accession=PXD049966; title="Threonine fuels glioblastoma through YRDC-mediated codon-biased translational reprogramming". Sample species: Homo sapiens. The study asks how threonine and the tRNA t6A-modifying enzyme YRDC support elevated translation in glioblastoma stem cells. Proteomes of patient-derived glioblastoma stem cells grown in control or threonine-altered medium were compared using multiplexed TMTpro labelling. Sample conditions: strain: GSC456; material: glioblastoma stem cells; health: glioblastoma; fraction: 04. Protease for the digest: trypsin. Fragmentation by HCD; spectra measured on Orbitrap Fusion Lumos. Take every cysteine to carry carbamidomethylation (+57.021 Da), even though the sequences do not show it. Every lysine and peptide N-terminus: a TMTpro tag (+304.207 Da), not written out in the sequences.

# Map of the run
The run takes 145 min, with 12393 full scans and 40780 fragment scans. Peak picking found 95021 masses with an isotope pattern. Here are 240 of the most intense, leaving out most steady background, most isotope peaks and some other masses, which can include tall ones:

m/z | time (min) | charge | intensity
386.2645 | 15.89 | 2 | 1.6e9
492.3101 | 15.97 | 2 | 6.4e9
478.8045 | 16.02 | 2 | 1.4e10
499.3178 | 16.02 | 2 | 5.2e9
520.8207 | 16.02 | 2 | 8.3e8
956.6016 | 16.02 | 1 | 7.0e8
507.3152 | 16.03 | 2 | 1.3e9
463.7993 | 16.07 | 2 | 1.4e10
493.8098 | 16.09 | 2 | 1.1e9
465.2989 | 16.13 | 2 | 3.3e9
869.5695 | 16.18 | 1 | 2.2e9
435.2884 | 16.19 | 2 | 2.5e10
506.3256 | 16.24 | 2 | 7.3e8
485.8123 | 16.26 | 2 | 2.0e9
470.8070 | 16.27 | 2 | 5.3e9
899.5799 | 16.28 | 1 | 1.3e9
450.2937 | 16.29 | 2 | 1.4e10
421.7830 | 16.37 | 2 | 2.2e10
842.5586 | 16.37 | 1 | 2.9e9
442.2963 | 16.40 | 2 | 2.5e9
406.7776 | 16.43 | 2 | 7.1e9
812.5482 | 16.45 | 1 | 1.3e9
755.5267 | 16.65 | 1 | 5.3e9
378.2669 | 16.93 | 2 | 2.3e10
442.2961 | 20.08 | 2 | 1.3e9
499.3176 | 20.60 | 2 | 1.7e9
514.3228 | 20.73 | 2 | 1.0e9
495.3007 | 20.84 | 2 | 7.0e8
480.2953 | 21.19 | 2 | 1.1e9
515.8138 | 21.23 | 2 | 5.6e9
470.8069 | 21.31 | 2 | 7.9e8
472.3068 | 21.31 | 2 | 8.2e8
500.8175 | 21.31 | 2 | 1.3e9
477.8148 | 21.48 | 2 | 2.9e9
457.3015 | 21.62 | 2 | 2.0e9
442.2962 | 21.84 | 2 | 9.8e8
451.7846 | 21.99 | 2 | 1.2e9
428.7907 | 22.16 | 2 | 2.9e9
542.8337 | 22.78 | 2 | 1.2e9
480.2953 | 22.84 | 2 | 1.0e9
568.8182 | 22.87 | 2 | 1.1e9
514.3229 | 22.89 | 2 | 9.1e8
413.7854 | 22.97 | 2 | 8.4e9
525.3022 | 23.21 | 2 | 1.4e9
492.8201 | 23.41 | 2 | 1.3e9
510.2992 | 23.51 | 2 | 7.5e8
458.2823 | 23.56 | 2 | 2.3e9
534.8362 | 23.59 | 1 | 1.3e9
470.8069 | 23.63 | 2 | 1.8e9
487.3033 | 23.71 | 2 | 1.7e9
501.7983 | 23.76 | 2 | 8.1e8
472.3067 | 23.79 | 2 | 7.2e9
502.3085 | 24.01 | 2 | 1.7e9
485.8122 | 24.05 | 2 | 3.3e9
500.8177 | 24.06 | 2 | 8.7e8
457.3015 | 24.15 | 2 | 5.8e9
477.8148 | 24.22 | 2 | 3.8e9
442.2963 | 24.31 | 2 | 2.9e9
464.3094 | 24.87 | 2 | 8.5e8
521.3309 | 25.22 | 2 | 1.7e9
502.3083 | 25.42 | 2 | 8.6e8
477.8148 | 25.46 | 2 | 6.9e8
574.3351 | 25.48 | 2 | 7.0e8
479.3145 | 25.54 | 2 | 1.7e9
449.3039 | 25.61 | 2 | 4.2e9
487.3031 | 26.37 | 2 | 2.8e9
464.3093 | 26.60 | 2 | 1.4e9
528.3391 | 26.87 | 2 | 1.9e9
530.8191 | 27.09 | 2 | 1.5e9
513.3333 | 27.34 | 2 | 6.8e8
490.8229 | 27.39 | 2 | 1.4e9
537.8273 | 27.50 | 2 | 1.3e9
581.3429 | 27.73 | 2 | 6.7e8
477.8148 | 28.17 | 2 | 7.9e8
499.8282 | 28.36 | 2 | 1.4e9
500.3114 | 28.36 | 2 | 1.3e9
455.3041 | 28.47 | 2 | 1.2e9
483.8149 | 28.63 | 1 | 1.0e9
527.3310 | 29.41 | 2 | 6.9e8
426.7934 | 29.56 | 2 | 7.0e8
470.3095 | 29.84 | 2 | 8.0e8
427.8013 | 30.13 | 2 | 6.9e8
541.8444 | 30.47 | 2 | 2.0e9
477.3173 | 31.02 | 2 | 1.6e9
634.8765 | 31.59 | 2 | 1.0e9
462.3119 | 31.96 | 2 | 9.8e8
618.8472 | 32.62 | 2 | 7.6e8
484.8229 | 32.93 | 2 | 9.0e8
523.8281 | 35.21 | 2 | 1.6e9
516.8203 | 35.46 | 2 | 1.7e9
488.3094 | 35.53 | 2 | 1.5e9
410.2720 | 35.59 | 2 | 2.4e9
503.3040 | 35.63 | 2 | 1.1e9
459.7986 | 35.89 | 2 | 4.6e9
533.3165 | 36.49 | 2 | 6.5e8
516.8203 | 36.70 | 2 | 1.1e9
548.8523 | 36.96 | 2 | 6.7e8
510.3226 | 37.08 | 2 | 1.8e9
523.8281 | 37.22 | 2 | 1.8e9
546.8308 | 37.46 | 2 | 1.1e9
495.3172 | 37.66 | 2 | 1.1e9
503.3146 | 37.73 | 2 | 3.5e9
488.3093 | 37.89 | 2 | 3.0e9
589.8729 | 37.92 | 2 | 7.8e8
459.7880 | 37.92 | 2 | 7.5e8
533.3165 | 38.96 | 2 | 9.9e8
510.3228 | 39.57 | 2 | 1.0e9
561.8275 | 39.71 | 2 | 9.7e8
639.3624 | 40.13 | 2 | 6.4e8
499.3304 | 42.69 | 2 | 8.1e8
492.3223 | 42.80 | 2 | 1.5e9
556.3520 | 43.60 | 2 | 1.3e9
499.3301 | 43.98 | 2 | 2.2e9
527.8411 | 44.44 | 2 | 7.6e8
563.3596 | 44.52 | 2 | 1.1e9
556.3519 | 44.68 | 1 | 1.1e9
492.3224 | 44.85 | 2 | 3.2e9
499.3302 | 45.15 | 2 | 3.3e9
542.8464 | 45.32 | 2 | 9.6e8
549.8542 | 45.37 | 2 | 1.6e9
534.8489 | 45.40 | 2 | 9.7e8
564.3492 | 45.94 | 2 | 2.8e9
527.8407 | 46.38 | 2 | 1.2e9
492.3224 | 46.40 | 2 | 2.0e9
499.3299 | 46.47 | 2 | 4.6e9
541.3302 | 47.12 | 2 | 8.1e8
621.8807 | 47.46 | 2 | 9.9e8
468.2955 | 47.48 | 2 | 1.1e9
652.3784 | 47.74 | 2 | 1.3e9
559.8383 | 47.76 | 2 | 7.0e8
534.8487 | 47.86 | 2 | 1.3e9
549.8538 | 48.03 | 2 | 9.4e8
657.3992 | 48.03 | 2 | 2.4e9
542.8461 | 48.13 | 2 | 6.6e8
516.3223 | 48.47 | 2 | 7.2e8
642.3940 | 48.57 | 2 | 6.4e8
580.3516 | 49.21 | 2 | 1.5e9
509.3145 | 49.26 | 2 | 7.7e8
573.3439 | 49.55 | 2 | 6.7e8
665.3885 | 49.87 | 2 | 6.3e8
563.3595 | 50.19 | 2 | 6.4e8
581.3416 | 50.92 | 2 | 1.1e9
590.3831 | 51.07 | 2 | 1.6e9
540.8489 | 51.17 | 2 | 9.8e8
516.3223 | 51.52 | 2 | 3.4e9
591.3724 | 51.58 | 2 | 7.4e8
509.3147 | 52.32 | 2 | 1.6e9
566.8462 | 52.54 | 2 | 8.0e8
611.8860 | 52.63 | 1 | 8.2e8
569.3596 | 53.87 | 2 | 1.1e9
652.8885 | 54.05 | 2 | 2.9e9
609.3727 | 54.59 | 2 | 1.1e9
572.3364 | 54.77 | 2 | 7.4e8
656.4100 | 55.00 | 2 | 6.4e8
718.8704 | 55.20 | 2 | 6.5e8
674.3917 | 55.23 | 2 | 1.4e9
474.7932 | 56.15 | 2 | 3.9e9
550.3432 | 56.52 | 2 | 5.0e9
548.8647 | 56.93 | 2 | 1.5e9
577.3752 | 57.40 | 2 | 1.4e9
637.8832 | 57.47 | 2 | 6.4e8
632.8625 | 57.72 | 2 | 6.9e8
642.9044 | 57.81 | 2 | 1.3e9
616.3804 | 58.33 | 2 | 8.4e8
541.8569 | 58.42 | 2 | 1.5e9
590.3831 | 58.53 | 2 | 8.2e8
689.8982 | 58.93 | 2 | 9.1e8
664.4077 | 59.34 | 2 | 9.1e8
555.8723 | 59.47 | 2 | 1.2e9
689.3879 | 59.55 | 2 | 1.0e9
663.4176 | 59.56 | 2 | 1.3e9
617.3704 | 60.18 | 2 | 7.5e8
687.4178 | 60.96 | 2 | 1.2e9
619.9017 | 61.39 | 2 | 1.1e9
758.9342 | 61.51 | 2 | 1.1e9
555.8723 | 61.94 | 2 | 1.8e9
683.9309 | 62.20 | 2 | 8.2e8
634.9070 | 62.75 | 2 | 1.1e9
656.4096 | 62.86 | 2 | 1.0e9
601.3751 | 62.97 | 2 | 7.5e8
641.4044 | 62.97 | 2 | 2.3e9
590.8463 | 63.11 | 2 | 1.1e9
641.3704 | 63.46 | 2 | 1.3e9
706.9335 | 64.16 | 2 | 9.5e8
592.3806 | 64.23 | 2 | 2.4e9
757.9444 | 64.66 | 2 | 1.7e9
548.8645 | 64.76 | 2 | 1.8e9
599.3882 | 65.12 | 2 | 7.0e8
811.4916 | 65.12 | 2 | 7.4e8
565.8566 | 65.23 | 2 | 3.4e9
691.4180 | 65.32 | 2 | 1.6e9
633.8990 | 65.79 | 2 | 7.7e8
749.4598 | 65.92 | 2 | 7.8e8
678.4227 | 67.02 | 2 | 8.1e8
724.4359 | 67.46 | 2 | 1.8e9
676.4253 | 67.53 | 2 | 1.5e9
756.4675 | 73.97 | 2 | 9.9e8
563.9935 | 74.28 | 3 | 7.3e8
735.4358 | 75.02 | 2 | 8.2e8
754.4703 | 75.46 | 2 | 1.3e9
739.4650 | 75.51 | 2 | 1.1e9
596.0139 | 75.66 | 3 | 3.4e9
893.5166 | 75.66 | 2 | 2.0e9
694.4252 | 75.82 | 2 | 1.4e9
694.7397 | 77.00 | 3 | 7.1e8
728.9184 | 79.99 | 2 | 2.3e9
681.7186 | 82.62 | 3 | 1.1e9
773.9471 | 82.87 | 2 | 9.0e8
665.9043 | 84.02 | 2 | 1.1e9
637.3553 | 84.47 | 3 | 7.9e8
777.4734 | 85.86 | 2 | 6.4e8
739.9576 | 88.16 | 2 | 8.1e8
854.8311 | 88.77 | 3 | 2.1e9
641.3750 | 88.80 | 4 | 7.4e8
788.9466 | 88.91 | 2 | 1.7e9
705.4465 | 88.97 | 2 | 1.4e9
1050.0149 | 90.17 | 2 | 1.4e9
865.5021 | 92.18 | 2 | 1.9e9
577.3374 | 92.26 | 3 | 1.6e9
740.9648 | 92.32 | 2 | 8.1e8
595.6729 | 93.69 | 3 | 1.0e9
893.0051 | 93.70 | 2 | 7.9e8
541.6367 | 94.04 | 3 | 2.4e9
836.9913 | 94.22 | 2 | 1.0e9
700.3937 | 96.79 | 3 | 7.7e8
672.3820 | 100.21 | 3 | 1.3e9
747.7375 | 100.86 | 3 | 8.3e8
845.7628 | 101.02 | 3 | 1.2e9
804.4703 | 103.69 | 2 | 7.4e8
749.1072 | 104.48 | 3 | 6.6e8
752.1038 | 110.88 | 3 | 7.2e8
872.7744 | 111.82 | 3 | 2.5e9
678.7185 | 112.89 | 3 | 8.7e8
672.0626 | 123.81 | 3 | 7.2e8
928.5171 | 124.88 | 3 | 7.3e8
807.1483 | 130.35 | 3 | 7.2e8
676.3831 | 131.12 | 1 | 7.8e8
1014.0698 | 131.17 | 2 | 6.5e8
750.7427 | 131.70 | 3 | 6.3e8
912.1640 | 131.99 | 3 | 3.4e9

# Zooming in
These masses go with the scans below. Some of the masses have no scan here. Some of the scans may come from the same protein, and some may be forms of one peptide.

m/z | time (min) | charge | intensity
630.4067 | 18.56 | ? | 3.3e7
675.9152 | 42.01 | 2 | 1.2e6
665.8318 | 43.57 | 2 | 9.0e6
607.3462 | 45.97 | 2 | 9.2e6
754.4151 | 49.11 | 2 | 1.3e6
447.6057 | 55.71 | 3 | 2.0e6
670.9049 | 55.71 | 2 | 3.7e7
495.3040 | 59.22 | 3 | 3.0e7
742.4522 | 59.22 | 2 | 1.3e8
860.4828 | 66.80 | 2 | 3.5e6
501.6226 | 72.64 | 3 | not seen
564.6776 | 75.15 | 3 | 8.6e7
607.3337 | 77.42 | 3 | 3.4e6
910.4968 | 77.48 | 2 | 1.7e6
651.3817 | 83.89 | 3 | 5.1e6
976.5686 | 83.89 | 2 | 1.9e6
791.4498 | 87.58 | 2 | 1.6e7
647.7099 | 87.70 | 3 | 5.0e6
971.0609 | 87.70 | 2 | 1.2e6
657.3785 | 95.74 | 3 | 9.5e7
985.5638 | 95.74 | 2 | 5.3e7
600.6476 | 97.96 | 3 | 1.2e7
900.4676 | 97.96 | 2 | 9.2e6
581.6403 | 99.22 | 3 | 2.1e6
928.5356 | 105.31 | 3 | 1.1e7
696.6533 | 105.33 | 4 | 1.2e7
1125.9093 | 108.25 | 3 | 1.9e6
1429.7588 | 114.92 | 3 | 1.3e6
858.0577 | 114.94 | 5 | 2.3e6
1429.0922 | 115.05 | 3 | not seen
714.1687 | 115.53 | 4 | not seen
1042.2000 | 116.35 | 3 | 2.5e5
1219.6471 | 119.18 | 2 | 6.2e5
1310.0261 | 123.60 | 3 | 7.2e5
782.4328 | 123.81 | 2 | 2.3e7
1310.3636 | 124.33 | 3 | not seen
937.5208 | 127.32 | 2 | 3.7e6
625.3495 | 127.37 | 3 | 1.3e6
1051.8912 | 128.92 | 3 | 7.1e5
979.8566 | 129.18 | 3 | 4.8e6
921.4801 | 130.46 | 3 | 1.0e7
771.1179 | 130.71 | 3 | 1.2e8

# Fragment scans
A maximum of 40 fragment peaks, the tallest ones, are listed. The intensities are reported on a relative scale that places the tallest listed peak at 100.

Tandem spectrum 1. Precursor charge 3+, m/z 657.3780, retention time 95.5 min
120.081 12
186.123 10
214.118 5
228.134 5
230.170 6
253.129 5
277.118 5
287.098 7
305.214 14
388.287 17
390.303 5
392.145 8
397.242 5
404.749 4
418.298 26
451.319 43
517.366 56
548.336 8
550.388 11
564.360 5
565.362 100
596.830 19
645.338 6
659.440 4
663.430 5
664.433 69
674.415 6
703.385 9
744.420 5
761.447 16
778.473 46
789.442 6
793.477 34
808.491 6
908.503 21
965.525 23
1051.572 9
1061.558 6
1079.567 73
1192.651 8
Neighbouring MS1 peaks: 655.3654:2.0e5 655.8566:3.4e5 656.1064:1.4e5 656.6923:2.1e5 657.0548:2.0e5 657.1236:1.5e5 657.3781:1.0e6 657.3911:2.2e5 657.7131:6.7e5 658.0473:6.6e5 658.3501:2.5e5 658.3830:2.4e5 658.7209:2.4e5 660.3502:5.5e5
Sequence: IVFEDGNINVNK, probability 0.99
Fragment assignments: 120.081 -> imm(F), 186.123 -> internal-NV-CO, 214.118 -> internal-NV, 228.134 -> internal-NI, 277.118 -> internal-FE, 287.098 -> internal-DGN, 305.214 -> cleaved tag, 390.303 -> a1, 392.145 -> internal-FED, 418.298 -> b1, 451.319 -> y1, 517.366 -> b2, 548.336 -> y2-NH3, 565.362 -> y2, 645.338 -> y9-NH3²⁺, 664.433 -> b3, 761.447 -> y4-NH3, 778.473 -> y4, 793.477 -> b4, 908.503 -> b5, 965.525 -> b6, 1051.572 -> a7, 1061.558 -> b7-H2O, 1079.567 -> b7, 1192.651 -> b8

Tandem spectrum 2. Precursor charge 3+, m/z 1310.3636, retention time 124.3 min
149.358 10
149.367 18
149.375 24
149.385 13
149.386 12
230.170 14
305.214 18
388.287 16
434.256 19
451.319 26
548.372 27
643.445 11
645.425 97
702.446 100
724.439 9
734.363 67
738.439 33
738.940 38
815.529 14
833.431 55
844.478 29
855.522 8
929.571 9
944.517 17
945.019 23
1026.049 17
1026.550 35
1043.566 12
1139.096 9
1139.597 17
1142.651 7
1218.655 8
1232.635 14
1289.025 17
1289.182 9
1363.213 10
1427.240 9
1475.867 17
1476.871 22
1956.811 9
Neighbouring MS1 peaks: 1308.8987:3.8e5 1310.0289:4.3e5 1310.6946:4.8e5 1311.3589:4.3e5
Sequence: EGQDVPLKPDAEYPEWLFEM(ox)NLGPPK at M+1, probability 0.70 or EGQDVPLKPDAEYPEW(ox)LFEMNLGPPK at M+1, probability 0.25
The fragments leave the site open.
Fragment assignments (first sequence): 305.214 -> cleaved tag, 434.256 -> b1, 451.319 -> y1, 548.372 -> y2, 643.445 -> internal-PLK, 645.425 -> y3, 702.446 -> y4, 734.363 -> b4, 738.439 -> b8²⁺, 738.940 -> b8²⁺+i, 815.529 -> y5, 833.431 -> b5, 844.478 -> b10²⁺, 855.522 -> internal-PLKPD, 929.571 -> y6, 944.517 -> b12²⁺, 945.019 -> b12²⁺+i, 1026.049 -> b13²⁺, 1026.550 -> b7-NH3, 1043.566 -> b7, 1139.096 -> b15²⁺, 1139.597 -> b15²⁺+i, 1475.867 -> b8, 1476.871 -> b8+i

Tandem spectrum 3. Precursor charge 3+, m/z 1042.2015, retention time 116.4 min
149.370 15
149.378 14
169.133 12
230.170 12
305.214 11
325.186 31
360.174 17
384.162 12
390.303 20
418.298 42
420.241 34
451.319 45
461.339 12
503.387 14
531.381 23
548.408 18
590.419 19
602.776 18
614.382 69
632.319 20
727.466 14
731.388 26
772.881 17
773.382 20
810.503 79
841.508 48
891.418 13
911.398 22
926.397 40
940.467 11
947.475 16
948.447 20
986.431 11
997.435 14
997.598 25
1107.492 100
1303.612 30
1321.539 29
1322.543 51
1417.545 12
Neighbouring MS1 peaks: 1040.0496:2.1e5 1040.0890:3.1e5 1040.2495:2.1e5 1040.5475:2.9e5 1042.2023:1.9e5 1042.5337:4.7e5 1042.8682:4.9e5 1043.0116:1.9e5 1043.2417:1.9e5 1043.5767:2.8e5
Sequence: DPDVCTDPVQLTTYAM(ox)GVNIYK, probability 0.99
Fragment assignments: 305.214 -> cleaved tag, 325.186 -> internal-PVQ, 420.241 -> b1, 451.319 -> y1, 614.382 -> y2, 632.319 -> b3, 727.466 -> y3, 731.388 -> b4, 841.508 -> y4, 891.418 -> b5, 997.598 -> y6, 1107.492 -> b7, 1303.612 -> b9

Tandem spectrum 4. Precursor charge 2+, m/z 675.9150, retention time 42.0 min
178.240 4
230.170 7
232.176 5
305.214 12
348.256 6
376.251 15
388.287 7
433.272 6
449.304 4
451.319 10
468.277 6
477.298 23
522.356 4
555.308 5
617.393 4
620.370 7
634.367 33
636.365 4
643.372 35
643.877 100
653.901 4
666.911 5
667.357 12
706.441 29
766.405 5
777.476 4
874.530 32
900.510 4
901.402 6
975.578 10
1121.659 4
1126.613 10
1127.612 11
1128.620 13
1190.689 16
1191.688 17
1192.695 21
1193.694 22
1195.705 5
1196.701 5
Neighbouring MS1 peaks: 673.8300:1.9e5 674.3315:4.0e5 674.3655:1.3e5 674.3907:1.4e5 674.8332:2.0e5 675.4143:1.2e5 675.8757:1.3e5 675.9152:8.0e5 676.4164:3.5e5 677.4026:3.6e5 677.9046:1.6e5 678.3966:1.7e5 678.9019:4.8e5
Sequence: ATPAPSAK, probability 0.99
Fragment assignments: 305.214 -> cleaved tag, 348.256 -> a1, 376.251 -> b1, 449.304 -> a2, 451.319 -> y1, 477.298 -> b2, 522.356 -> y2, 666.911 -> prec-H2O²⁺, 706.441 -> y4, 777.476 -> y5, 874.530 -> y6, 900.510 -> b7, 975.578 -> y7

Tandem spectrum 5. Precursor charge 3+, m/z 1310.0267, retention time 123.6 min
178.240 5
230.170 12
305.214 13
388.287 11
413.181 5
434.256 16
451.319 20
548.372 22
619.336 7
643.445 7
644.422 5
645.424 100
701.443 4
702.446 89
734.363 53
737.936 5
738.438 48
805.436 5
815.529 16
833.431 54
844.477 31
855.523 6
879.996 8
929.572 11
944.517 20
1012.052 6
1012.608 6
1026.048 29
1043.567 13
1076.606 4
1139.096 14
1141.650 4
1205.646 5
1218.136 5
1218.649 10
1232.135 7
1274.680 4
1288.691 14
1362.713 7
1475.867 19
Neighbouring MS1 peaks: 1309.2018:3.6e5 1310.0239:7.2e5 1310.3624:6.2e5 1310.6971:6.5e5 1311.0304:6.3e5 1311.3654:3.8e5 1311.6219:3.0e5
Sequence: EGQDVPLKPDAEYPEWLFEM(ox)NLGPPK, probability 0.99
Fragment assignments: 305.214 -> cleaved tag, 413.181 -> internal-PEW, 434.256 -> b1, 451.319 -> y1, 548.372 -> y2, 619.336 -> b3, 643.445 -> internal-PLK, 645.424 -> y3, 702.446 -> y4, 734.363 -> b4, 738.438 -> b8²⁺, 805.436 -> a5, 815.529 -> y5, 833.431 -> b5, 844.477 -> b10²⁺, 855.523 -> internal-PLKPD, 879.996 -> b11²⁺, 929.572 -> y6, 944.517 -> b12²⁺, 1012.608 -> y7-CH4SO, 1026.048 -> b13²⁺, 1043.567 -> b7, 1076.606 -> y7, 1139.096 -> b15²⁺, 1141.650 -> y8-CH4SO, 1205.646 -> y8, 1232.135 -> b16²⁺, 1288.691 -> prec-CH4SO³⁺, 1475.867 -> b8

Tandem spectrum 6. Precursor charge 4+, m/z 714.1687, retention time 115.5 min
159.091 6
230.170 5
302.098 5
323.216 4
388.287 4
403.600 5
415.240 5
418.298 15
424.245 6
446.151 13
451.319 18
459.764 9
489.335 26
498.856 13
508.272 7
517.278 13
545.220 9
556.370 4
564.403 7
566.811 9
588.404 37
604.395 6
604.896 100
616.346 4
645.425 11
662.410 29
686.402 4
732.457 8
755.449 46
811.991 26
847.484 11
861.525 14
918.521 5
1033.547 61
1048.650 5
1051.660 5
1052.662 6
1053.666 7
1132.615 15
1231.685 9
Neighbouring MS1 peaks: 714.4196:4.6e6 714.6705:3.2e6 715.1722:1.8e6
Sequence: IAVGSDADVVIWDPDKLK, probability 0.99
Fragment assignments: 159.091 -> imm(W), 302.098 -> internal-DAD, 403.600 -> y5³⁺, 418.298 -> b1, 451.319 -> y1, 489.335 -> b2, 498.856 -> y3²⁺, 556.370 -> y4²⁺, 564.403 -> y2, 588.404 -> b3, 604.896 -> y5²⁺, 645.425 -> b4, 662.410 -> y6²⁺, 732.457 -> b5, 755.449 -> y7²⁺, 811.991 -> y8²⁺, 847.484 -> b6, 861.525 -> y9²⁺, 918.521 -> b7, 1033.547 -> b8, 1132.615 -> b9, 1231.685 -> b10

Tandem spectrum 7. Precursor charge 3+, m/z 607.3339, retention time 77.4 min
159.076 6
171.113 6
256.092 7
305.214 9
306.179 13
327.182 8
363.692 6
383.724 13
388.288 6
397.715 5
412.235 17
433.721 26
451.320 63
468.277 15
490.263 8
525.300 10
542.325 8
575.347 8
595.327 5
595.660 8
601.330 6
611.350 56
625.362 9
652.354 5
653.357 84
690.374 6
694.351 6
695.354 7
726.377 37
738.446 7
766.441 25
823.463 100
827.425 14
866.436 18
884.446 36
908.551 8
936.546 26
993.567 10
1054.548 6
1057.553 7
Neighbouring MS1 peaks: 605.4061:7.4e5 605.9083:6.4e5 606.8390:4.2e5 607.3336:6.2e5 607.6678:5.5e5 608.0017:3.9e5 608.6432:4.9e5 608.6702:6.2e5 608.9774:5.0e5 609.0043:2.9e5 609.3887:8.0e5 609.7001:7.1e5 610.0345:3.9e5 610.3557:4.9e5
Sequence: YGQLGLGTDCK, probability 0.99
Fragment assignments: 159.076 -> internal-GT, 171.113 -> internal-LG, 305.214 -> cleaved tag, 306.179 -> y2²⁺, 363.692 -> y3²⁺, 433.721 -> y5-H2O²⁺, 451.320 -> y1, 468.277 -> b1, 490.263 -> y6-H2O²⁺, 525.300 -> b2, 601.330 -> prec-H2O³⁺, 611.350 -> y2, 625.362 -> a3, 653.357 -> b3, 726.377 -> y3, 738.446 -> a4, 766.441 -> b4, 823.463 -> b5, 827.425 -> y4, 866.436 -> y5-H2O, 884.446 -> y5, 908.551 -> a6, 936.546 -> b6, 993.567 -> b7, 1054.548 -> y7

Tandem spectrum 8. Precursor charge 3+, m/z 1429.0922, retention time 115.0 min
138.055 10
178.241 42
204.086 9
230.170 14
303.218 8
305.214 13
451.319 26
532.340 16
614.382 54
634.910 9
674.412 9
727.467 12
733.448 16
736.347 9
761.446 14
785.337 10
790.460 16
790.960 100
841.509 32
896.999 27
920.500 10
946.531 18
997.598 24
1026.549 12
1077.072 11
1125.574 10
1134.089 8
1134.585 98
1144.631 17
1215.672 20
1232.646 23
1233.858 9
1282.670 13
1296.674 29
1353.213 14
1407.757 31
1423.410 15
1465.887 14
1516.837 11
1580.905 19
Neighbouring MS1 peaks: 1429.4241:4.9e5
Compared with scan 3, this peptide measures about 1160.67 Da heavier. Shared peaks include that scan's y1, y2, y3, y4 and y6. Shifted by that mass: that scan's b1 to 1580.905 (b10 here).
Sequence: GAVTSEALKDPDVCTDPVQLTTYAM(ox)GVNIYK, probability 0.99
Fragment assignments: 305.214 -> cleaved tag, 451.319 -> y1, 532.340 -> b3, 614.382 -> y2, 727.467 -> y3, 733.448 -> b9²⁺, 790.960 -> b10²⁺, 841.509 -> y4, 896.999 -> b12²⁺, 920.500 -> b7, 946.531 -> b13²⁺, 997.598 -> y6, 1026.549 -> b14²⁺, 1077.072 -> b15²⁺, 1125.574 -> b16-H2O²⁺, 1134.585 -> b16²⁺, 1144.631 -> y7, 1215.672 -> y8, 1232.646 -> b18²⁺, 1296.674 -> b19²⁺, 1353.213 -> b20²⁺, 1407.757 -> prec-CH4SO³⁺, 1423.410 -> prec-NH3³⁺, 1465.887 -> b9, 1516.837 -> y11-CH4SO, 1580.905 -> b10

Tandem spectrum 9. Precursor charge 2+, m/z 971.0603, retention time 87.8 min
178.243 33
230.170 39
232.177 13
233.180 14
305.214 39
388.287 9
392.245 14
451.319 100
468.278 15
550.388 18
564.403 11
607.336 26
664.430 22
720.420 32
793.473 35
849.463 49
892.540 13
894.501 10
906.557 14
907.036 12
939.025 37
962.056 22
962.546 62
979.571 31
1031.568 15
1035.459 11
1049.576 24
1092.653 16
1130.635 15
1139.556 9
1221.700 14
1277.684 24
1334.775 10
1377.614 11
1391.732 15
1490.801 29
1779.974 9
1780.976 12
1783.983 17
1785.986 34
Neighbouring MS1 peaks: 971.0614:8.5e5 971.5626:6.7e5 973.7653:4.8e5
Sequence: SGSALELSVENVK, probability 0.99
Fragment assignments: 305.214 -> cleaved tag, 392.245 -> b1, 451.319 -> y1, 550.388 -> y2, 607.336 -> b4, 664.430 -> y3, 720.420 -> b5, 793.473 -> y4, 849.463 -> b6, 892.540 -> y5, 962.056 -> prec-H2O²⁺, 962.546 -> b7, 979.571 -> y6, 1031.568 -> b8-H2O, 1049.576 -> b8, 1092.653 -> y7, 1130.635 -> b9-H2O, 1221.700 -> y8, 1277.684 -> b10, 1334.775 -> y9, 1391.732 -> b11, 1490.801 -> b12

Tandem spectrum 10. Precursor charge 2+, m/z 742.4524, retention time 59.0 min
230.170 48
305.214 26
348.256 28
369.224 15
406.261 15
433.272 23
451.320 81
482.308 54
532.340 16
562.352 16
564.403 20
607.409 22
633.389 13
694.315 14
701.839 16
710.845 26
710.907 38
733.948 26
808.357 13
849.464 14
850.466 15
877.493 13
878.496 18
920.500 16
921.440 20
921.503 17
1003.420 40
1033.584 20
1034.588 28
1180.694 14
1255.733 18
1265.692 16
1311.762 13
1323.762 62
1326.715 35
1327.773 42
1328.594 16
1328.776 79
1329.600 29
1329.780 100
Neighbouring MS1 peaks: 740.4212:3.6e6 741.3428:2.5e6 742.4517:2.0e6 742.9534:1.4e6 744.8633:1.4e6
Relative to scan 8, this peptide measures about 2801.36 Da lighter. Recurring here: that scan's b3, b7 and y1.
Sequence: GAVTSEALK, probability 0.99
Fragment assignments: 305.214 -> cleaved tag, 433.272 -> b2, 451.320 -> y1, 532.340 -> b3, 564.403 -> y2, 633.389 -> b4, 849.464 -> b6, 850.466 -> b6+i, 920.500 -> b7, 921.503 -> b7+i, 1033.584 -> b8

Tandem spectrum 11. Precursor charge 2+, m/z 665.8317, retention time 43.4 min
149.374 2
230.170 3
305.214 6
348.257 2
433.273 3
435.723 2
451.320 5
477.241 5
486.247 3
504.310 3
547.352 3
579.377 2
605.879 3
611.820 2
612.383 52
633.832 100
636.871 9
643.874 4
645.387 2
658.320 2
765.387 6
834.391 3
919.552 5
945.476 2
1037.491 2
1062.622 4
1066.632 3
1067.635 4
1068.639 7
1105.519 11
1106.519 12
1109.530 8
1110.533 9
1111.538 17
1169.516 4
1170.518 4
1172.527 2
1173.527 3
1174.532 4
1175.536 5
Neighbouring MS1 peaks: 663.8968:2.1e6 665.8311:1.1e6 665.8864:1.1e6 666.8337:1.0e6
Sequence: QACTPM(ox)FR, probability 0.90
Fragment assignments: 305.214 -> cleaved tag, 433.273 -> b1, 504.310 -> b2, 633.832 -> prec-CH4SO²⁺, 765.387 -> b4, 834.391 -> y7-CH4SO, 945.476 -> b6-CH4SO

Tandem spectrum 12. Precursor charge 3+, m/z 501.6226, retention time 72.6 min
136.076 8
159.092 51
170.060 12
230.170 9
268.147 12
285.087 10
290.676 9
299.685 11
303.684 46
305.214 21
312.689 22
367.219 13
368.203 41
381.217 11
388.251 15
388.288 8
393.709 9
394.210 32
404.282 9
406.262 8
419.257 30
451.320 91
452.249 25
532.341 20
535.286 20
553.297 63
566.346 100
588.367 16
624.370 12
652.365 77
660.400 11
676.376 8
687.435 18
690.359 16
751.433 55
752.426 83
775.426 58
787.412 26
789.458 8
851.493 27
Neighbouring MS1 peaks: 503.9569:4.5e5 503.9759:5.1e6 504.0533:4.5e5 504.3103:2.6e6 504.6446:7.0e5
Sequence: M(ox)TVVWDK, probability 0.99
Fragment assignments: 159.092 -> imm(W), 305.214 -> cleaved tag, 368.203 -> y3-NH3²⁺, 451.320 -> y1, 452.249 -> b1, 535.286 -> b2-H2O, 553.297 -> b2, 566.346 -> y2, 588.367 -> b3-CH4SO, 624.370 -> a3, 652.365 -> b3, 687.435 -> b4-CH4SO, 751.433 -> b4, 752.426 -> y3, 851.493 -> y4

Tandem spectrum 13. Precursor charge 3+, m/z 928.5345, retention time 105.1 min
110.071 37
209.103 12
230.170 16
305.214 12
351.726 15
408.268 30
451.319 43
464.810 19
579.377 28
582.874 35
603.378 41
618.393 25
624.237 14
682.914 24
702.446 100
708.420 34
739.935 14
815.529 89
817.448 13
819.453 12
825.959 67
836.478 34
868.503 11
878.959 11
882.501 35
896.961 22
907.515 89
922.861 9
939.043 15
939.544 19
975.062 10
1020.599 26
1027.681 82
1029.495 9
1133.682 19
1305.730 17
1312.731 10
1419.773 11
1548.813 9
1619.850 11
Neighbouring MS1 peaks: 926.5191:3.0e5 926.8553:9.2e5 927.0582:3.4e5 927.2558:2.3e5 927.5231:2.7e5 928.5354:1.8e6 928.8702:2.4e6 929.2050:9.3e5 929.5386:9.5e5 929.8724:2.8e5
Sequence: GLGAVILVHAENGDLIAQEQK, probability 0.99
Fragment assignments: 110.071 -> imm(H), 209.103 -> internal-HA, 305.214 -> cleaved tag, 451.319 -> y1, 579.377 -> y2, 582.874 -> b9²⁺, 603.378 -> b4, 618.393 -> b10²⁺, 682.914 -> b11²⁺, 702.446 -> b5, 708.420 -> y3, 739.935 -> b12²⁺, 815.529 -> b6, 817.448 -> b14-NH3²⁺, 819.453 -> y4-NH3, 825.959 -> b14²⁺, 836.478 -> y4, 878.959 -> y13²⁺, 882.501 -> b15²⁺, 907.515 -> y5, 922.861 -> prec-NH3³⁺, 939.043 -> b16²⁺, 939.544 -> b16²⁺+i, 1020.599 -> y6, 1027.681 -> b8, 1133.682 -> y7, 1305.730 -> y9, 1419.773 -> y10, 1548.813 -> y11, 1619.850 -> y12

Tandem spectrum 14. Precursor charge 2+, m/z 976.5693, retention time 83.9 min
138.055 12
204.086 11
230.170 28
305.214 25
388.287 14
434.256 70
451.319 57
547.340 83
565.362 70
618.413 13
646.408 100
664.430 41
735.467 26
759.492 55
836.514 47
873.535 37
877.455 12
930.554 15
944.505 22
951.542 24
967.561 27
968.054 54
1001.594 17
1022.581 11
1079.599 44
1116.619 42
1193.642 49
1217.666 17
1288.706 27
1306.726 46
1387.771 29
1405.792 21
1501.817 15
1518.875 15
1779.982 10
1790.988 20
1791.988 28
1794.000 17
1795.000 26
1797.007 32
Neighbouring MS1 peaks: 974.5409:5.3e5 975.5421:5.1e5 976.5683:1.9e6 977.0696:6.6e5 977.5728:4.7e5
Sequence: ELVLNGADTAVNK, probability 0.99
Fragment assignments: 305.214 -> cleaved tag, 434.256 -> b1, 451.319 -> y1, 547.340 -> b2, 565.362 -> y2, 618.413 -> a3, 646.408 -> b3, 664.430 -> y3, 735.467 -> y4, 759.492 -> b4, 836.514 -> y5, 873.535 -> b5, 930.554 -> b6, 951.542 -> y6, 967.561 -> prec-H2O²⁺, 968.054 -> prec-NH3²⁺, 1001.594 -> b7, 1022.581 -> y7, 1079.599 -> y8, 1116.619 -> b8, 1193.642 -> y9, 1217.666 -> b9, 1288.706 -> b10, 1306.726 -> y10, 1387.771 -> b11, 1405.792 -> y11, 1501.817 -> b12, 1518.875 -> y12

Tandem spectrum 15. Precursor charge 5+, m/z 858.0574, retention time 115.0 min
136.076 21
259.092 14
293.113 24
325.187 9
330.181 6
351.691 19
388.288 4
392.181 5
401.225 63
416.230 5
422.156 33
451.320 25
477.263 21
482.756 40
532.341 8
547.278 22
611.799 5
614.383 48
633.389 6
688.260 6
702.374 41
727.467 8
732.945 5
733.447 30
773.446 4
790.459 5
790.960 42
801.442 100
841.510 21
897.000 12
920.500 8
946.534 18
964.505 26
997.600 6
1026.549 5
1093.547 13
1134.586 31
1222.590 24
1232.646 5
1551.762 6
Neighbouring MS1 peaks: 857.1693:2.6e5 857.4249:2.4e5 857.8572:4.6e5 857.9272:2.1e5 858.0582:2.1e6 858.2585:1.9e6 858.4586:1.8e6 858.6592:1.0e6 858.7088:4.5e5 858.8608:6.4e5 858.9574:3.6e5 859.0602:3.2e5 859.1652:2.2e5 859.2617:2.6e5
Sequence: GAVTSEALKDPDVCTDPVQLTTYAM(ox)GVNIYK at M+1, probability 0.98
Fragment assignments: 136.076 -> imm(Y), 325.187 -> internal-PVQ, 451.320 -> y1, 532.341 -> b3, 614.383 -> y2, 633.389 -> b4, 688.260 -> internal-PDVCTD, 727.467 -> y3, 733.447 -> b9²⁺, 790.960 -> b10²⁺, 841.510 -> y4, 897.000 -> b12²⁺, 920.500 -> b7, 946.534 -> b13²⁺, 997.600 -> y6, 1026.549 -> b14²⁺, 1134.586 -> b16²⁺, 1232.646 -> b18²⁺

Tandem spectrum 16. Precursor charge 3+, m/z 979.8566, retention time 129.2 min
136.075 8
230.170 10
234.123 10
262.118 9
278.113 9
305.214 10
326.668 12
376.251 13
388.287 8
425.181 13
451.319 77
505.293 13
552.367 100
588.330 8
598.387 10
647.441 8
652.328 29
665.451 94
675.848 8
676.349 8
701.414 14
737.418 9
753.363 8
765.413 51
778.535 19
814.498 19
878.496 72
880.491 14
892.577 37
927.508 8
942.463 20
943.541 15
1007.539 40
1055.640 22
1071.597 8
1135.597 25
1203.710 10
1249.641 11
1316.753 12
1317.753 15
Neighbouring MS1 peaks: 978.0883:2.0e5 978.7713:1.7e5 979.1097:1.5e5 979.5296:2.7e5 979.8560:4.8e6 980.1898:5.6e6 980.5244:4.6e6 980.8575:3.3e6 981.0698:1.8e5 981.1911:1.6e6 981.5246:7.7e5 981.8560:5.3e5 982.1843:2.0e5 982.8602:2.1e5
Sequence: AEM(ox)IIEQNTDGVNFYNILTK, probability 0.99
Fragment assignments: 136.075 -> imm(Y), 234.123 -> internal-NF-CO, 262.118 -> internal-NF, 278.113 -> internal-YN, 305.214 -> cleaved tag, 376.251 -> b1, 425.181 -> internal-NFY, 451.319 -> y1, 505.293 -> b2, 552.367 -> y2, 588.330 -> b3-CH4SO, 647.441 -> y3-H2O, 652.328 -> b3, 665.451 -> y3, 701.414 -> b4-CH4SO, 737.418 -> a4, 765.413 -> b4, 778.535 -> y4, 814.498 -> b5-CH4SO, 878.496 -> b5, 892.577 -> y5, 943.541 -> b6-CH4SO, 1007.539 -> b6, 1055.640 -> y6, 1071.597 -> b7-CH4SO, 1135.597 -> b7, 1249.641 -> b8, 1316.753 -> y8, 1317.753 -> y8+i

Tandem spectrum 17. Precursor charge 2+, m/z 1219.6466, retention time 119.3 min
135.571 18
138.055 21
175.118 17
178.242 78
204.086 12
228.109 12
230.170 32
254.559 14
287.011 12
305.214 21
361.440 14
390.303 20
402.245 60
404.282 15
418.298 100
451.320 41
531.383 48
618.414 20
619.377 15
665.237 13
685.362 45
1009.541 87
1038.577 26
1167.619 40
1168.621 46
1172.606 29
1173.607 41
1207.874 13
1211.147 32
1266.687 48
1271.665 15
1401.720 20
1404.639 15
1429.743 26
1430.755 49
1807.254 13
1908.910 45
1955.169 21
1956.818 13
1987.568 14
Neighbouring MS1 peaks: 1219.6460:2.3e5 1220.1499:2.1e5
Sequence: LLSSGFEEVYPNLPADVQR, probability 0.99
Fragment assignments: 175.118 -> y1, 305.214 -> cleaved tag, 390.303 -> a1, 402.245 -> y3, 418.298 -> b1, 531.383 -> b2, 618.414 -> b3, 685.362 -> y6, 1009.541 -> y9, 1038.577 -> b7, 1167.619 -> b8, 1168.621 -> b8+i, 1172.606 -> y10, 1173.607 -> y10+i, 1266.687 -> b9, 1271.665 -> y11, 1429.743 -> b10

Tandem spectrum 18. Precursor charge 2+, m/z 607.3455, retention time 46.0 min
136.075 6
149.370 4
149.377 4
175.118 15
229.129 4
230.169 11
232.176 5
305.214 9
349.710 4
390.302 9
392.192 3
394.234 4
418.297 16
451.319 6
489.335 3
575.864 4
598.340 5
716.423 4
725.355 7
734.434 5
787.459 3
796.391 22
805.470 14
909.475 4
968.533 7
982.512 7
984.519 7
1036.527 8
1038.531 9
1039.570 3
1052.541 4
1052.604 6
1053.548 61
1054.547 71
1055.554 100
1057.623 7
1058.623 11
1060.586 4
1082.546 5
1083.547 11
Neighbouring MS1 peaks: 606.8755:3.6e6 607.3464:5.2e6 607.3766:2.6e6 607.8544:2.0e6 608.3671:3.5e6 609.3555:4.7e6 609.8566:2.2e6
Sequence: IAGTSAYAR, probability 0.99
Fragment assignments: 136.075 -> imm(Y), 175.118 -> y1, 229.129 -> y2-NH3, 305.214 -> cleaved tag, 390.302 -> a1, 392.192 -> y3-NH3, 418.297 -> b1, 489.335 -> b2, 598.340 -> prec-H2O²⁺, 716.423 -> b5-H2O, 725.355 -> y7, 734.434 -> b5, 787.459 -> b6-H2O, 796.391 -> y8, 805.470 -> b6, 968.533 -> b7, 1039.570 -> b8

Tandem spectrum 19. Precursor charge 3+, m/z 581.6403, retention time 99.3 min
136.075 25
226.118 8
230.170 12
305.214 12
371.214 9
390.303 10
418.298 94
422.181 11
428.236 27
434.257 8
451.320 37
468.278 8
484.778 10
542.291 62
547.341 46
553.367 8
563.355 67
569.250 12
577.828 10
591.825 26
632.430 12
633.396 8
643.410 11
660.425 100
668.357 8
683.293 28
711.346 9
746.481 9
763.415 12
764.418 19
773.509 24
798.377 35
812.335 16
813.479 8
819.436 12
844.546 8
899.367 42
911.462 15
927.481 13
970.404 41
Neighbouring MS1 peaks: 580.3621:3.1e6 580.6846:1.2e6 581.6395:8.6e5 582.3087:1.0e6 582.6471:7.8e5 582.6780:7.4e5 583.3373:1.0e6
Sequence: LELIASENFCSR, probability 0.99
Fragment assignments: 305.214 -> cleaved tag, 390.303 -> a1, 418.298 -> b1, 422.181 -> y3, 547.341 -> b2, 569.250 -> y4, 632.430 -> a3, 660.425 -> b3, 683.293 -> y5, 773.509 -> b4, 812.335 -> y6, 844.546 -> b5, 899.367 -> y7, 970.404 -> y8

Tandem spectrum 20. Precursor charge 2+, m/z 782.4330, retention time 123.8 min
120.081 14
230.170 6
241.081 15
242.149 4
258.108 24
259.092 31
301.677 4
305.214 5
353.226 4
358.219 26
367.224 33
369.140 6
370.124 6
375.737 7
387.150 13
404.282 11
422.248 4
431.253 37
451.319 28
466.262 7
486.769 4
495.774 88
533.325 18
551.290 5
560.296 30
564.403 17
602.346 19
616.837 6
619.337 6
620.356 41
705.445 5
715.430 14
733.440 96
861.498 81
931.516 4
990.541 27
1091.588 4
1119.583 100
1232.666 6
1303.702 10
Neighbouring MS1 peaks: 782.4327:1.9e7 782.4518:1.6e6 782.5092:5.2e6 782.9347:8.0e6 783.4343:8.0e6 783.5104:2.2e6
Sequence: unknown

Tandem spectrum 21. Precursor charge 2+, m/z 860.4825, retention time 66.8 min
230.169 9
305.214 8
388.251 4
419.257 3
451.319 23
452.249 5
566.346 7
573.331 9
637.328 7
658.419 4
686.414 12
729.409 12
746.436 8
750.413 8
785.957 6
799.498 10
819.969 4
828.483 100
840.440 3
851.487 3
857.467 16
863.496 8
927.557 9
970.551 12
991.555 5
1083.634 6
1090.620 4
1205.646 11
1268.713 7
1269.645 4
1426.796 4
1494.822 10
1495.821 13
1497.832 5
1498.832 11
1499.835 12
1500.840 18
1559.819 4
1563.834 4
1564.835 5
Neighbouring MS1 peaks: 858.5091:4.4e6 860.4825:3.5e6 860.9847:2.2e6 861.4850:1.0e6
Sequence: M(ox)GQIIQYDK, probability 0.99
Fragment assignments: 305.214 -> cleaved tag, 451.319 -> y1, 452.249 -> b1, 566.346 -> y2, 573.331 -> b3-CH4SO, 637.328 -> b3, 686.414 -> b4-CH4SO, 729.409 -> y3, 750.413 -> b4, 799.498 -> b5-CH4SO, 828.483 -> prec-CH4SO²⁺, 840.440 -> y4-NH3, 857.467 -> y4, 863.496 -> b5, 927.557 -> b6-CH4SO, 970.551 -> y5, 991.555 -> b6, 1083.634 -> y6, 1090.620 -> b7-CH4SO, 1205.646 -> b8-CH4SO, 1268.713 -> y8, 1269.645 -> b8

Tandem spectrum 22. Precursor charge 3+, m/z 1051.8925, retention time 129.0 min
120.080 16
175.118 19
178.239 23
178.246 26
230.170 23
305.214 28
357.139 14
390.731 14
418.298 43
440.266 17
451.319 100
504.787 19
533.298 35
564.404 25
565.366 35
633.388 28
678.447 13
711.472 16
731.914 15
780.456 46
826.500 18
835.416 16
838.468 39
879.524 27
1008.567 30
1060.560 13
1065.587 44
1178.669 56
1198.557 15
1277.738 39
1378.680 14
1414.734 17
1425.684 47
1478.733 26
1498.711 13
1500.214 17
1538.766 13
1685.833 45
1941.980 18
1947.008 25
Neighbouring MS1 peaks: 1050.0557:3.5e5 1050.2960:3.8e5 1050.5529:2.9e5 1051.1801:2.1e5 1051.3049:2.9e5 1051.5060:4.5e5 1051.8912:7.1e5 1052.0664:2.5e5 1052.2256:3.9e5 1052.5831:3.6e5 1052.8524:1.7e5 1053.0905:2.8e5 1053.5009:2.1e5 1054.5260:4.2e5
Sequence: SQLFVEGLVQGNVTSTESM(ox)DFLK, probability 0.99
Fragment assignments: 120.080 -> imm(F), 305.214 -> cleaved tag, 451.319 -> y1, 564.404 -> y2, 633.388 -> b3, 711.472 -> y3, 780.456 -> b4, 826.500 -> y4, 879.524 -> b5, 1008.567 -> b6, 1060.560 -> y6, 1065.587 -> b7, 1178.669 -> b8, 1277.738 -> b9, 1414.734 -> y10-CH4SO, 1478.733 -> y10

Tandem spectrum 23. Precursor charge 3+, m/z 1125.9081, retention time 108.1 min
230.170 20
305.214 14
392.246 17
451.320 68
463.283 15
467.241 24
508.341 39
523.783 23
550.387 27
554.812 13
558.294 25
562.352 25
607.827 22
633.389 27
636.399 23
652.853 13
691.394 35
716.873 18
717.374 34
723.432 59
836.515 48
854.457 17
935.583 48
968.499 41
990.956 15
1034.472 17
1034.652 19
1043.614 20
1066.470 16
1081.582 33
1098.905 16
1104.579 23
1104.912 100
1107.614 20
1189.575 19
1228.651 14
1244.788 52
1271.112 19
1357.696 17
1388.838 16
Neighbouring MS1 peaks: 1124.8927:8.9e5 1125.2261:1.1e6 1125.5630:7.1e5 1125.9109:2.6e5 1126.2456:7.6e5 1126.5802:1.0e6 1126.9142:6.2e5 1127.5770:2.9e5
Sequence: SAVEYNIFEGM(ox)ECHGSPLVVISQGK, probability 0.99
Fragment assignments: 305.214 -> cleaved tag, 392.246 -> b1, 451.320 -> y1, 463.283 -> b2, 508.341 -> y2, 562.352 -> b3, 636.399 -> y3, 691.394 -> b4, 723.432 -> y4, 836.515 -> y5, 854.457 -> b5, 935.583 -> y6, 968.499 -> b6, 1034.652 -> y7, 1066.470 -> b16²⁺, 1081.582 -> b7, 1104.579 -> prec-CH4SO³⁺, 1228.651 -> b8, 1244.788 -> y9, 1357.696 -> b9, 1388.838 -> y11

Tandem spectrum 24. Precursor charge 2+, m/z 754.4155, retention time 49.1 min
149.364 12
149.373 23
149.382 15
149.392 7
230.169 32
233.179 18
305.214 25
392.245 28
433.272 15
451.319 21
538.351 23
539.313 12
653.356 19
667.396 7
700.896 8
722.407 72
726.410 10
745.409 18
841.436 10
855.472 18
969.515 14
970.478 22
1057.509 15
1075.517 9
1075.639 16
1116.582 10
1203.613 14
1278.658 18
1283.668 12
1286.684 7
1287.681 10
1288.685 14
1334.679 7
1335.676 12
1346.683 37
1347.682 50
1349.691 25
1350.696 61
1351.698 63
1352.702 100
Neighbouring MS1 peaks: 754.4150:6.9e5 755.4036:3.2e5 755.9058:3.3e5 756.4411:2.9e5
Sequence: SFNTSESK, probability 0.99
Fragment assignments: 305.214 -> cleaved tag, 392.245 -> b1, 451.319 -> y1, 538.351 -> y2, 539.313 -> b2, 653.356 -> b3, 667.396 -> y3, 745.409 -> prec-H2O²⁺, 841.436 -> b5, 855.472 -> y5, 969.515 -> y6, 970.478 -> b6, 1057.509 -> b7, 1116.582 -> y7

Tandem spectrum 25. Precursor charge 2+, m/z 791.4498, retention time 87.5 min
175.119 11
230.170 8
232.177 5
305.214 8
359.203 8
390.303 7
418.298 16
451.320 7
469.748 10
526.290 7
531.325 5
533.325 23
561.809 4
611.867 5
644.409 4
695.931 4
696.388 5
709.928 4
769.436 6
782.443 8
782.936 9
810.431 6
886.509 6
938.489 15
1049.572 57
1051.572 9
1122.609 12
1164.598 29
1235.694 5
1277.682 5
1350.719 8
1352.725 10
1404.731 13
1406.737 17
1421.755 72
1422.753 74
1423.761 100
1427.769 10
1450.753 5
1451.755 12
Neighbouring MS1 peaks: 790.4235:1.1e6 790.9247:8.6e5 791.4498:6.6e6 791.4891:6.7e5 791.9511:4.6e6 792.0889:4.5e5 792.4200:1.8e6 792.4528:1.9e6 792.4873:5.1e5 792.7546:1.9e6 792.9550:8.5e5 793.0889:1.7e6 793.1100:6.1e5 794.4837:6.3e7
Sequence: IDYNQLALTAR, probability 0.99
Fragment assignments: 175.119 -> y1, 305.214 -> cleaved tag, 390.303 -> a1, 418.298 -> b1, 531.325 -> y5, 533.325 -> b2, 644.409 -> y6, 696.388 -> b3, 782.443 -> prec-H2O²⁺, 782.936 -> prec-NH3²⁺, 810.431 -> b4, 886.509 -> y8, 938.489 -> b5, 1049.572 -> y9, 1051.572 -> b6, 1122.609 -> b7, 1164.598 -> y10, 1235.694 -> b8

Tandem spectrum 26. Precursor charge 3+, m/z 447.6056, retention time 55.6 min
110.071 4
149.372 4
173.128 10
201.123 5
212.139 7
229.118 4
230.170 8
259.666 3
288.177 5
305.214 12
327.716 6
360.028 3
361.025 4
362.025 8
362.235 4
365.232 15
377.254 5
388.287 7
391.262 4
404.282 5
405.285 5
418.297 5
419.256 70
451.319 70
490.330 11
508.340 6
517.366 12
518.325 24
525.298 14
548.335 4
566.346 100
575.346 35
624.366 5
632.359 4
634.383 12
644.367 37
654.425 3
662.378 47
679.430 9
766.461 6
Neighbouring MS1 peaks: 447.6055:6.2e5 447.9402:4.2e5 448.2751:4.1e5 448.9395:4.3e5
Sequence: NVGSLDK, probability 0.99
Fragment assignments: 173.128 -> internal-SL-CO, 201.123 -> internal-SL, 229.118 -> internal-LD, 305.214 -> cleaved tag, 391.262 -> a1, 419.256 -> b1, 451.319 -> y1, 490.330 -> a2, 518.325 -> b2, 548.335 -> y2-H2O, 566.346 -> y2, 575.346 -> b3, 634.383 -> a4, 644.367 -> b4-H2O, 662.378 -> b4, 679.430 -> y3, 766.461 -> y4

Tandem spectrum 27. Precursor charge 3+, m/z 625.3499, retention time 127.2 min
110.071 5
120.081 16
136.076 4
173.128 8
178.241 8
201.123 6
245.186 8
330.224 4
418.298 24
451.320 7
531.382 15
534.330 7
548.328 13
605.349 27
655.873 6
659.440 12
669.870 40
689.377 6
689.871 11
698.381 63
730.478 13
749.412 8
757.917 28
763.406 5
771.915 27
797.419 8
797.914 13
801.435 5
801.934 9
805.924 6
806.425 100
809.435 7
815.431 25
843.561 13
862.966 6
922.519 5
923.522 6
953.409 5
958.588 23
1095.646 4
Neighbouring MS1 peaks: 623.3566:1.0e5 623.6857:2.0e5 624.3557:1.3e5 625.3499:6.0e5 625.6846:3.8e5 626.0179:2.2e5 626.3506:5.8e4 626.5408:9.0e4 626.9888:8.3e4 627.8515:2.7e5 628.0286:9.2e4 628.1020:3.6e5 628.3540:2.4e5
Sequence: LIQAIDHNEGFSLI, probability 0.99
Fragment assignments: 110.071 -> imm(H), 120.081 -> imm(F), 173.128 -> internal-SL-CO, 201.123 -> internal-SL, 245.186 -> y2, 418.298 -> b1, 531.382 -> b2, 548.328 -> b7²⁺, 605.349 -> b8²⁺, 659.440 -> b3, 669.870 -> b9²⁺, 689.377 -> b10-H2O²⁺, 689.871 -> b10-NH3²⁺, 698.381 -> b10²⁺, 730.478 -> b4, 763.406 -> b11-NH3²⁺, 771.915 -> b11²⁺, 806.425 -> b12-H2O²⁺, 815.431 -> b12²⁺, 843.561 -> b5, 862.966 -> b13-H2O²⁺, 958.588 -> b6, 1095.646 -> b7

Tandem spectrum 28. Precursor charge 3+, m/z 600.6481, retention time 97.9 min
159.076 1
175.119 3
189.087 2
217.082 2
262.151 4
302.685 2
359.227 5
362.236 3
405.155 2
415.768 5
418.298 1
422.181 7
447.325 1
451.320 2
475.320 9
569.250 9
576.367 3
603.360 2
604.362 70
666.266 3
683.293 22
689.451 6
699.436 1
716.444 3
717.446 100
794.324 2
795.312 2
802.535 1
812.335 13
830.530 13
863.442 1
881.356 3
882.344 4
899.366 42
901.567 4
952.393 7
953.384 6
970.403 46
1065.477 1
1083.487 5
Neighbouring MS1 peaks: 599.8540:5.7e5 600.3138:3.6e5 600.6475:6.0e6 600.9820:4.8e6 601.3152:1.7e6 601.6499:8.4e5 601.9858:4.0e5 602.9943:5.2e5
Against scan 19, this peptide measures about 57.02 Da heavier. The peaks in common include scan 19's y3, y4, y5, y6, y7 and y8. Shifted by that mass: scan 19's b1 to 475.320 (b2 here), b2 to 604.362 (b3 here), b3 to 717.446 (b4 here), b4 to 830.530 (b5 here), b5 to 901.567 (b6 here).
Sequence: GLELIASENFCSR, probability 0.99
Fragment assignments: 159.076 -> internal-AS, 175.119 -> y1, 189.087 -> internal-SE-CO, 217.082 -> internal-SE, 262.151 -> y2, 362.236 -> b1, 405.155 -> y3-NH3, 422.181 -> y3, 447.325 -> a2, 475.320 -> b2, 569.250 -> y4, 576.367 -> a3, 604.362 -> b3, 666.266 -> y5-NH3, 683.293 -> y5, 689.451 -> a4, 699.436 -> b4-H2O, 717.446 -> b4, 794.324 -> y6-H2O, 795.312 -> y6-NH3, 802.535 -> a5, 812.335 -> y6, 830.530 -> b5, 881.356 -> y7-H2O, 882.344 -> y7-NH3, 899.366 -> y7, 901.567 -> b6, 952.393 -> y8-H2O, 953.384 -> y8-NH3, 970.403 -> y8, 1065.477 -> y9-H2O, 1083.487 -> y9

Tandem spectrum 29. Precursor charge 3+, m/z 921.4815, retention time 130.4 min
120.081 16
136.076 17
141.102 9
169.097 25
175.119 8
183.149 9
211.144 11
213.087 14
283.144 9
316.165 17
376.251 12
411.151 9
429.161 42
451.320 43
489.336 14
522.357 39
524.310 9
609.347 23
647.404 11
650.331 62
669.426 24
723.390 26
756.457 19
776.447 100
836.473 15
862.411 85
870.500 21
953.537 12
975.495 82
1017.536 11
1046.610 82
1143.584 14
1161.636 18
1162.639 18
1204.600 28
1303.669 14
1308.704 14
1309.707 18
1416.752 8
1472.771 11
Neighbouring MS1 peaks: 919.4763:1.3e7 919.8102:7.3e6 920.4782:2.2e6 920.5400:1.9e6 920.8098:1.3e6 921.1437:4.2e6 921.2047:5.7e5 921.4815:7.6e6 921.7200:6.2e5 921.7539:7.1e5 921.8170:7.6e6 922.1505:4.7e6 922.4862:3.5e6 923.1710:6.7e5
Sequence: AIGTEPDTDVLSEIM(ox)NSFAK, probability 0.99
Fragment assignments: 120.081 -> imm(F), 376.251 -> b1, 429.161 -> internal-PDTD, 451.320 -> y1, 489.336 -> b2, 522.357 -> y2, 647.404 -> b4, 669.426 -> y3, 756.457 -> y4, 776.447 -> b5, 870.500 -> y5, 953.537 -> y6-CH4SO, 1017.536 -> y6, 1204.600 -> b9, 1303.669 -> b10, 1416.752 -> b11

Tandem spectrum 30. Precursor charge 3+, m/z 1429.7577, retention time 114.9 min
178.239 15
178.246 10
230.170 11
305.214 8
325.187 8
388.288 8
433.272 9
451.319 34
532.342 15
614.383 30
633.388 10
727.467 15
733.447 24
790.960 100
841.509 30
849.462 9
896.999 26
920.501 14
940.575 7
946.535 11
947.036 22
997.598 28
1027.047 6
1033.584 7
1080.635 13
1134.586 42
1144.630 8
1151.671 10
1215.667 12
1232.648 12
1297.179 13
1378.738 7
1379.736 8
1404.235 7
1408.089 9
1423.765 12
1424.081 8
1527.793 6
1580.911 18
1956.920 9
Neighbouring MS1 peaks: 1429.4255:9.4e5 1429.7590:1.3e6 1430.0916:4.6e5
Sequence: GAVTSEALKDPDVCTDPVQLTTYAM(ox)GVNIYK at M+2, probability 0.90 or GAVTSEALKDPDVCTDPVQ(deam)LTTYAM(ox)GVNIYK at M+1, probability 0.05
Either deamidation, or the instrument picked a heavier isotope.
Fragment assignments (first sequence): 305.214 -> cleaved tag, 325.187 -> internal-PVQ, 433.272 -> b2, 451.319 -> y1, 532.342 -> b3, 614.383 -> y2, 633.388 -> b4, 727.467 -> y3, 733.447 -> b9²⁺, 790.960 -> b10²⁺, 841.509 -> y4, 849.462 -> b6, 896.999 -> b12²⁺, 920.501 -> b7, 940.575 -> y5, 946.535 -> b13²⁺, 947.036 -> b13²⁺+i, 997.598 -> y6, 1033.584 -> b8, 1080.635 -> y7-CH4SO, 1134.586 -> b16²⁺, 1144.630 -> y7, 1151.671 -> y8-CH4SO, 1215.667 -> y8, 1232.648 -> b18²⁺, 1378.738 -> y9, 1379.736 -> y9+i, 1580.911 -> b10

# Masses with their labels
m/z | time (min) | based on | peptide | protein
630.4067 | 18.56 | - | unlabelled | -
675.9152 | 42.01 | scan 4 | ATPAPSAK | CRMP1
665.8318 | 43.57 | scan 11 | QACTPM(ox)FR | SHMT2
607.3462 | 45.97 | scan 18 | IAGTSAYAR | SHMT2
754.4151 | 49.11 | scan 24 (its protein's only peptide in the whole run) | SFNTSESK | RPS6KC1 (rests on one peptide)
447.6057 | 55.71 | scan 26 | NVGSLDK | ISCU
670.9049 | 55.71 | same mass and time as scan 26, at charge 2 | NVGSLDK | ISCU
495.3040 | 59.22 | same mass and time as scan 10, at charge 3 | GAVTSEALK | MRPL54
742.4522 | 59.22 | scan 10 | GAVTSEALK | MRPL54
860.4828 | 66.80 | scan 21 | M(ox)GQIIQYDK | HERC4
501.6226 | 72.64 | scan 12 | M(ox)TVVWDK | CRMP1
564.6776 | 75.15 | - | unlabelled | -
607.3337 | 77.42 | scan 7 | YGQLGLGTDCK | HERC4
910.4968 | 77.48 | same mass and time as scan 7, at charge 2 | YGQLGLGTDCK | HERC4
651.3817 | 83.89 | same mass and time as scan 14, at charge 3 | ELVLNGADTAVNK | HERC4
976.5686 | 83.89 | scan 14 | ELVLNGADTAVNK | HERC4
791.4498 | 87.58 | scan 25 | IDYNQLALTAR | SHMT2
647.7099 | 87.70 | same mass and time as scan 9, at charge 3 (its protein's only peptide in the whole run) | SGSALELSVENVK | PPM1B (rests on one peptide)
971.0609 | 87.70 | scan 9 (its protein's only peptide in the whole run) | SGSALELSVENVK | PPM1B (rests on one peptide)
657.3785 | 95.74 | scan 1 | IVFEDGNINVNK | CRMP1
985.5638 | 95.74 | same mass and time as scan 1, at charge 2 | IVFEDGNINVNK | CRMP1
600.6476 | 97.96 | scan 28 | GLELIASENFCSR | SHMT2
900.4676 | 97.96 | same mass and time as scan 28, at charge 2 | GLELIASENFCSR | SHMT2
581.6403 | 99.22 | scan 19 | LELIASENFCSR | SHMT2
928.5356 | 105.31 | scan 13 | GLGAVILVHAENGDLIAQEQK | CRMP1
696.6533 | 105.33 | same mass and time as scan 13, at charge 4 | GLGAVILVHAENGDLIAQEQK | CRMP1
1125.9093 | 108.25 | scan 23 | SAVEYNIFEGM(ox)ECHGSPLVVISQGK | CRMP1
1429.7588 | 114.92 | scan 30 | GAVTSEALKDPDVCTDPVQLTTYAM(ox)GVNIYK at M+2 | MRPL54
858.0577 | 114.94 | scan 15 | GAVTSEALKDPDVCTDPVQLTTYAM(ox)GVNIYK at M+1 | MRPL54
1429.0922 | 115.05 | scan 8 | GAVTSEALKDPDVCTDPVQLTTYAM(ox)GVNIYK | MRPL54
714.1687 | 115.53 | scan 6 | IAVGSDADVVIWDPDKLK | CRMP1
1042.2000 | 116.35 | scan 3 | DPDVCTDPVQLTTYAM(ox)GVNIYK | MRPL54
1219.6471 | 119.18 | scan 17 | LLSSGFEEVYPNLPADVQR | RANBP6
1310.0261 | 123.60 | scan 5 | EGQDVPLKPDAEYPEWLFEM(ox)NLGPPK | MRPL54
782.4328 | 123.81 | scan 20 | unlabelled | -
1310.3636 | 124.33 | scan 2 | EGQDVPLKPDAEYPEWLFEM(ox)NLGPPK at M+1 (site uncertain) | MRPL54
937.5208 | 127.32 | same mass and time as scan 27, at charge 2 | LIQAIDHNEGFSLI | HERC4
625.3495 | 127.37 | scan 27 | LIQAIDHNEGFSLI | HERC4
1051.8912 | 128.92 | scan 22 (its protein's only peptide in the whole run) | SQLFVEGLVQGNVTSTESM(ox)DFLK | NRDC (rests on one peptide)
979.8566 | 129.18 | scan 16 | AEM(ox)IIEQNTDGVNFYNILTK | SCPEP1
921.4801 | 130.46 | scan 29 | AIGTEPDTDVLSEIM(ox)NSFAK | RANBP6
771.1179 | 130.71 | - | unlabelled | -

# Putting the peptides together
- Scans 1, 4, 6, 12, 13 and 23: 6 peptides of Dihydropyrimidinase-related protein 1 (CRMP1, Q14194). These scans cover residues 190-210, 362-368, 401-418, 427-463 and 513-520 of its 572 residues.
- Scans 2, 3, 5, 8, 10, 15 and 30: 4 peptides of Large ribosomal subunit protein mL54 (MRPL54, Q6P161). These scans cover residues 49-105 of its 138 residues.
- Scans 7, 14, 21 and 27: 4 peptides of Probable E3 ubiquitin-protein ligase HERC4 (HERC4, Q5GLZ8). These scans cover residues 166-176, 607-615, 878-890 and 1044-1057 of its 1057 residues.
- Scans 11, 18, 19, 25 and 28: 5 peptides of Serine hydroxymethyltransferase, mitochondrial (SHMT2, P34897). These scans cover residues 70-82, 204-214, 222-230 and 341-348 of its 504 residues.
- Scans 17 and 29: 2 peptides of Ran-binding protein 6 (RANBP6, O60518). These scans cover residues 77-95 and 764-783 of its 1105 residues.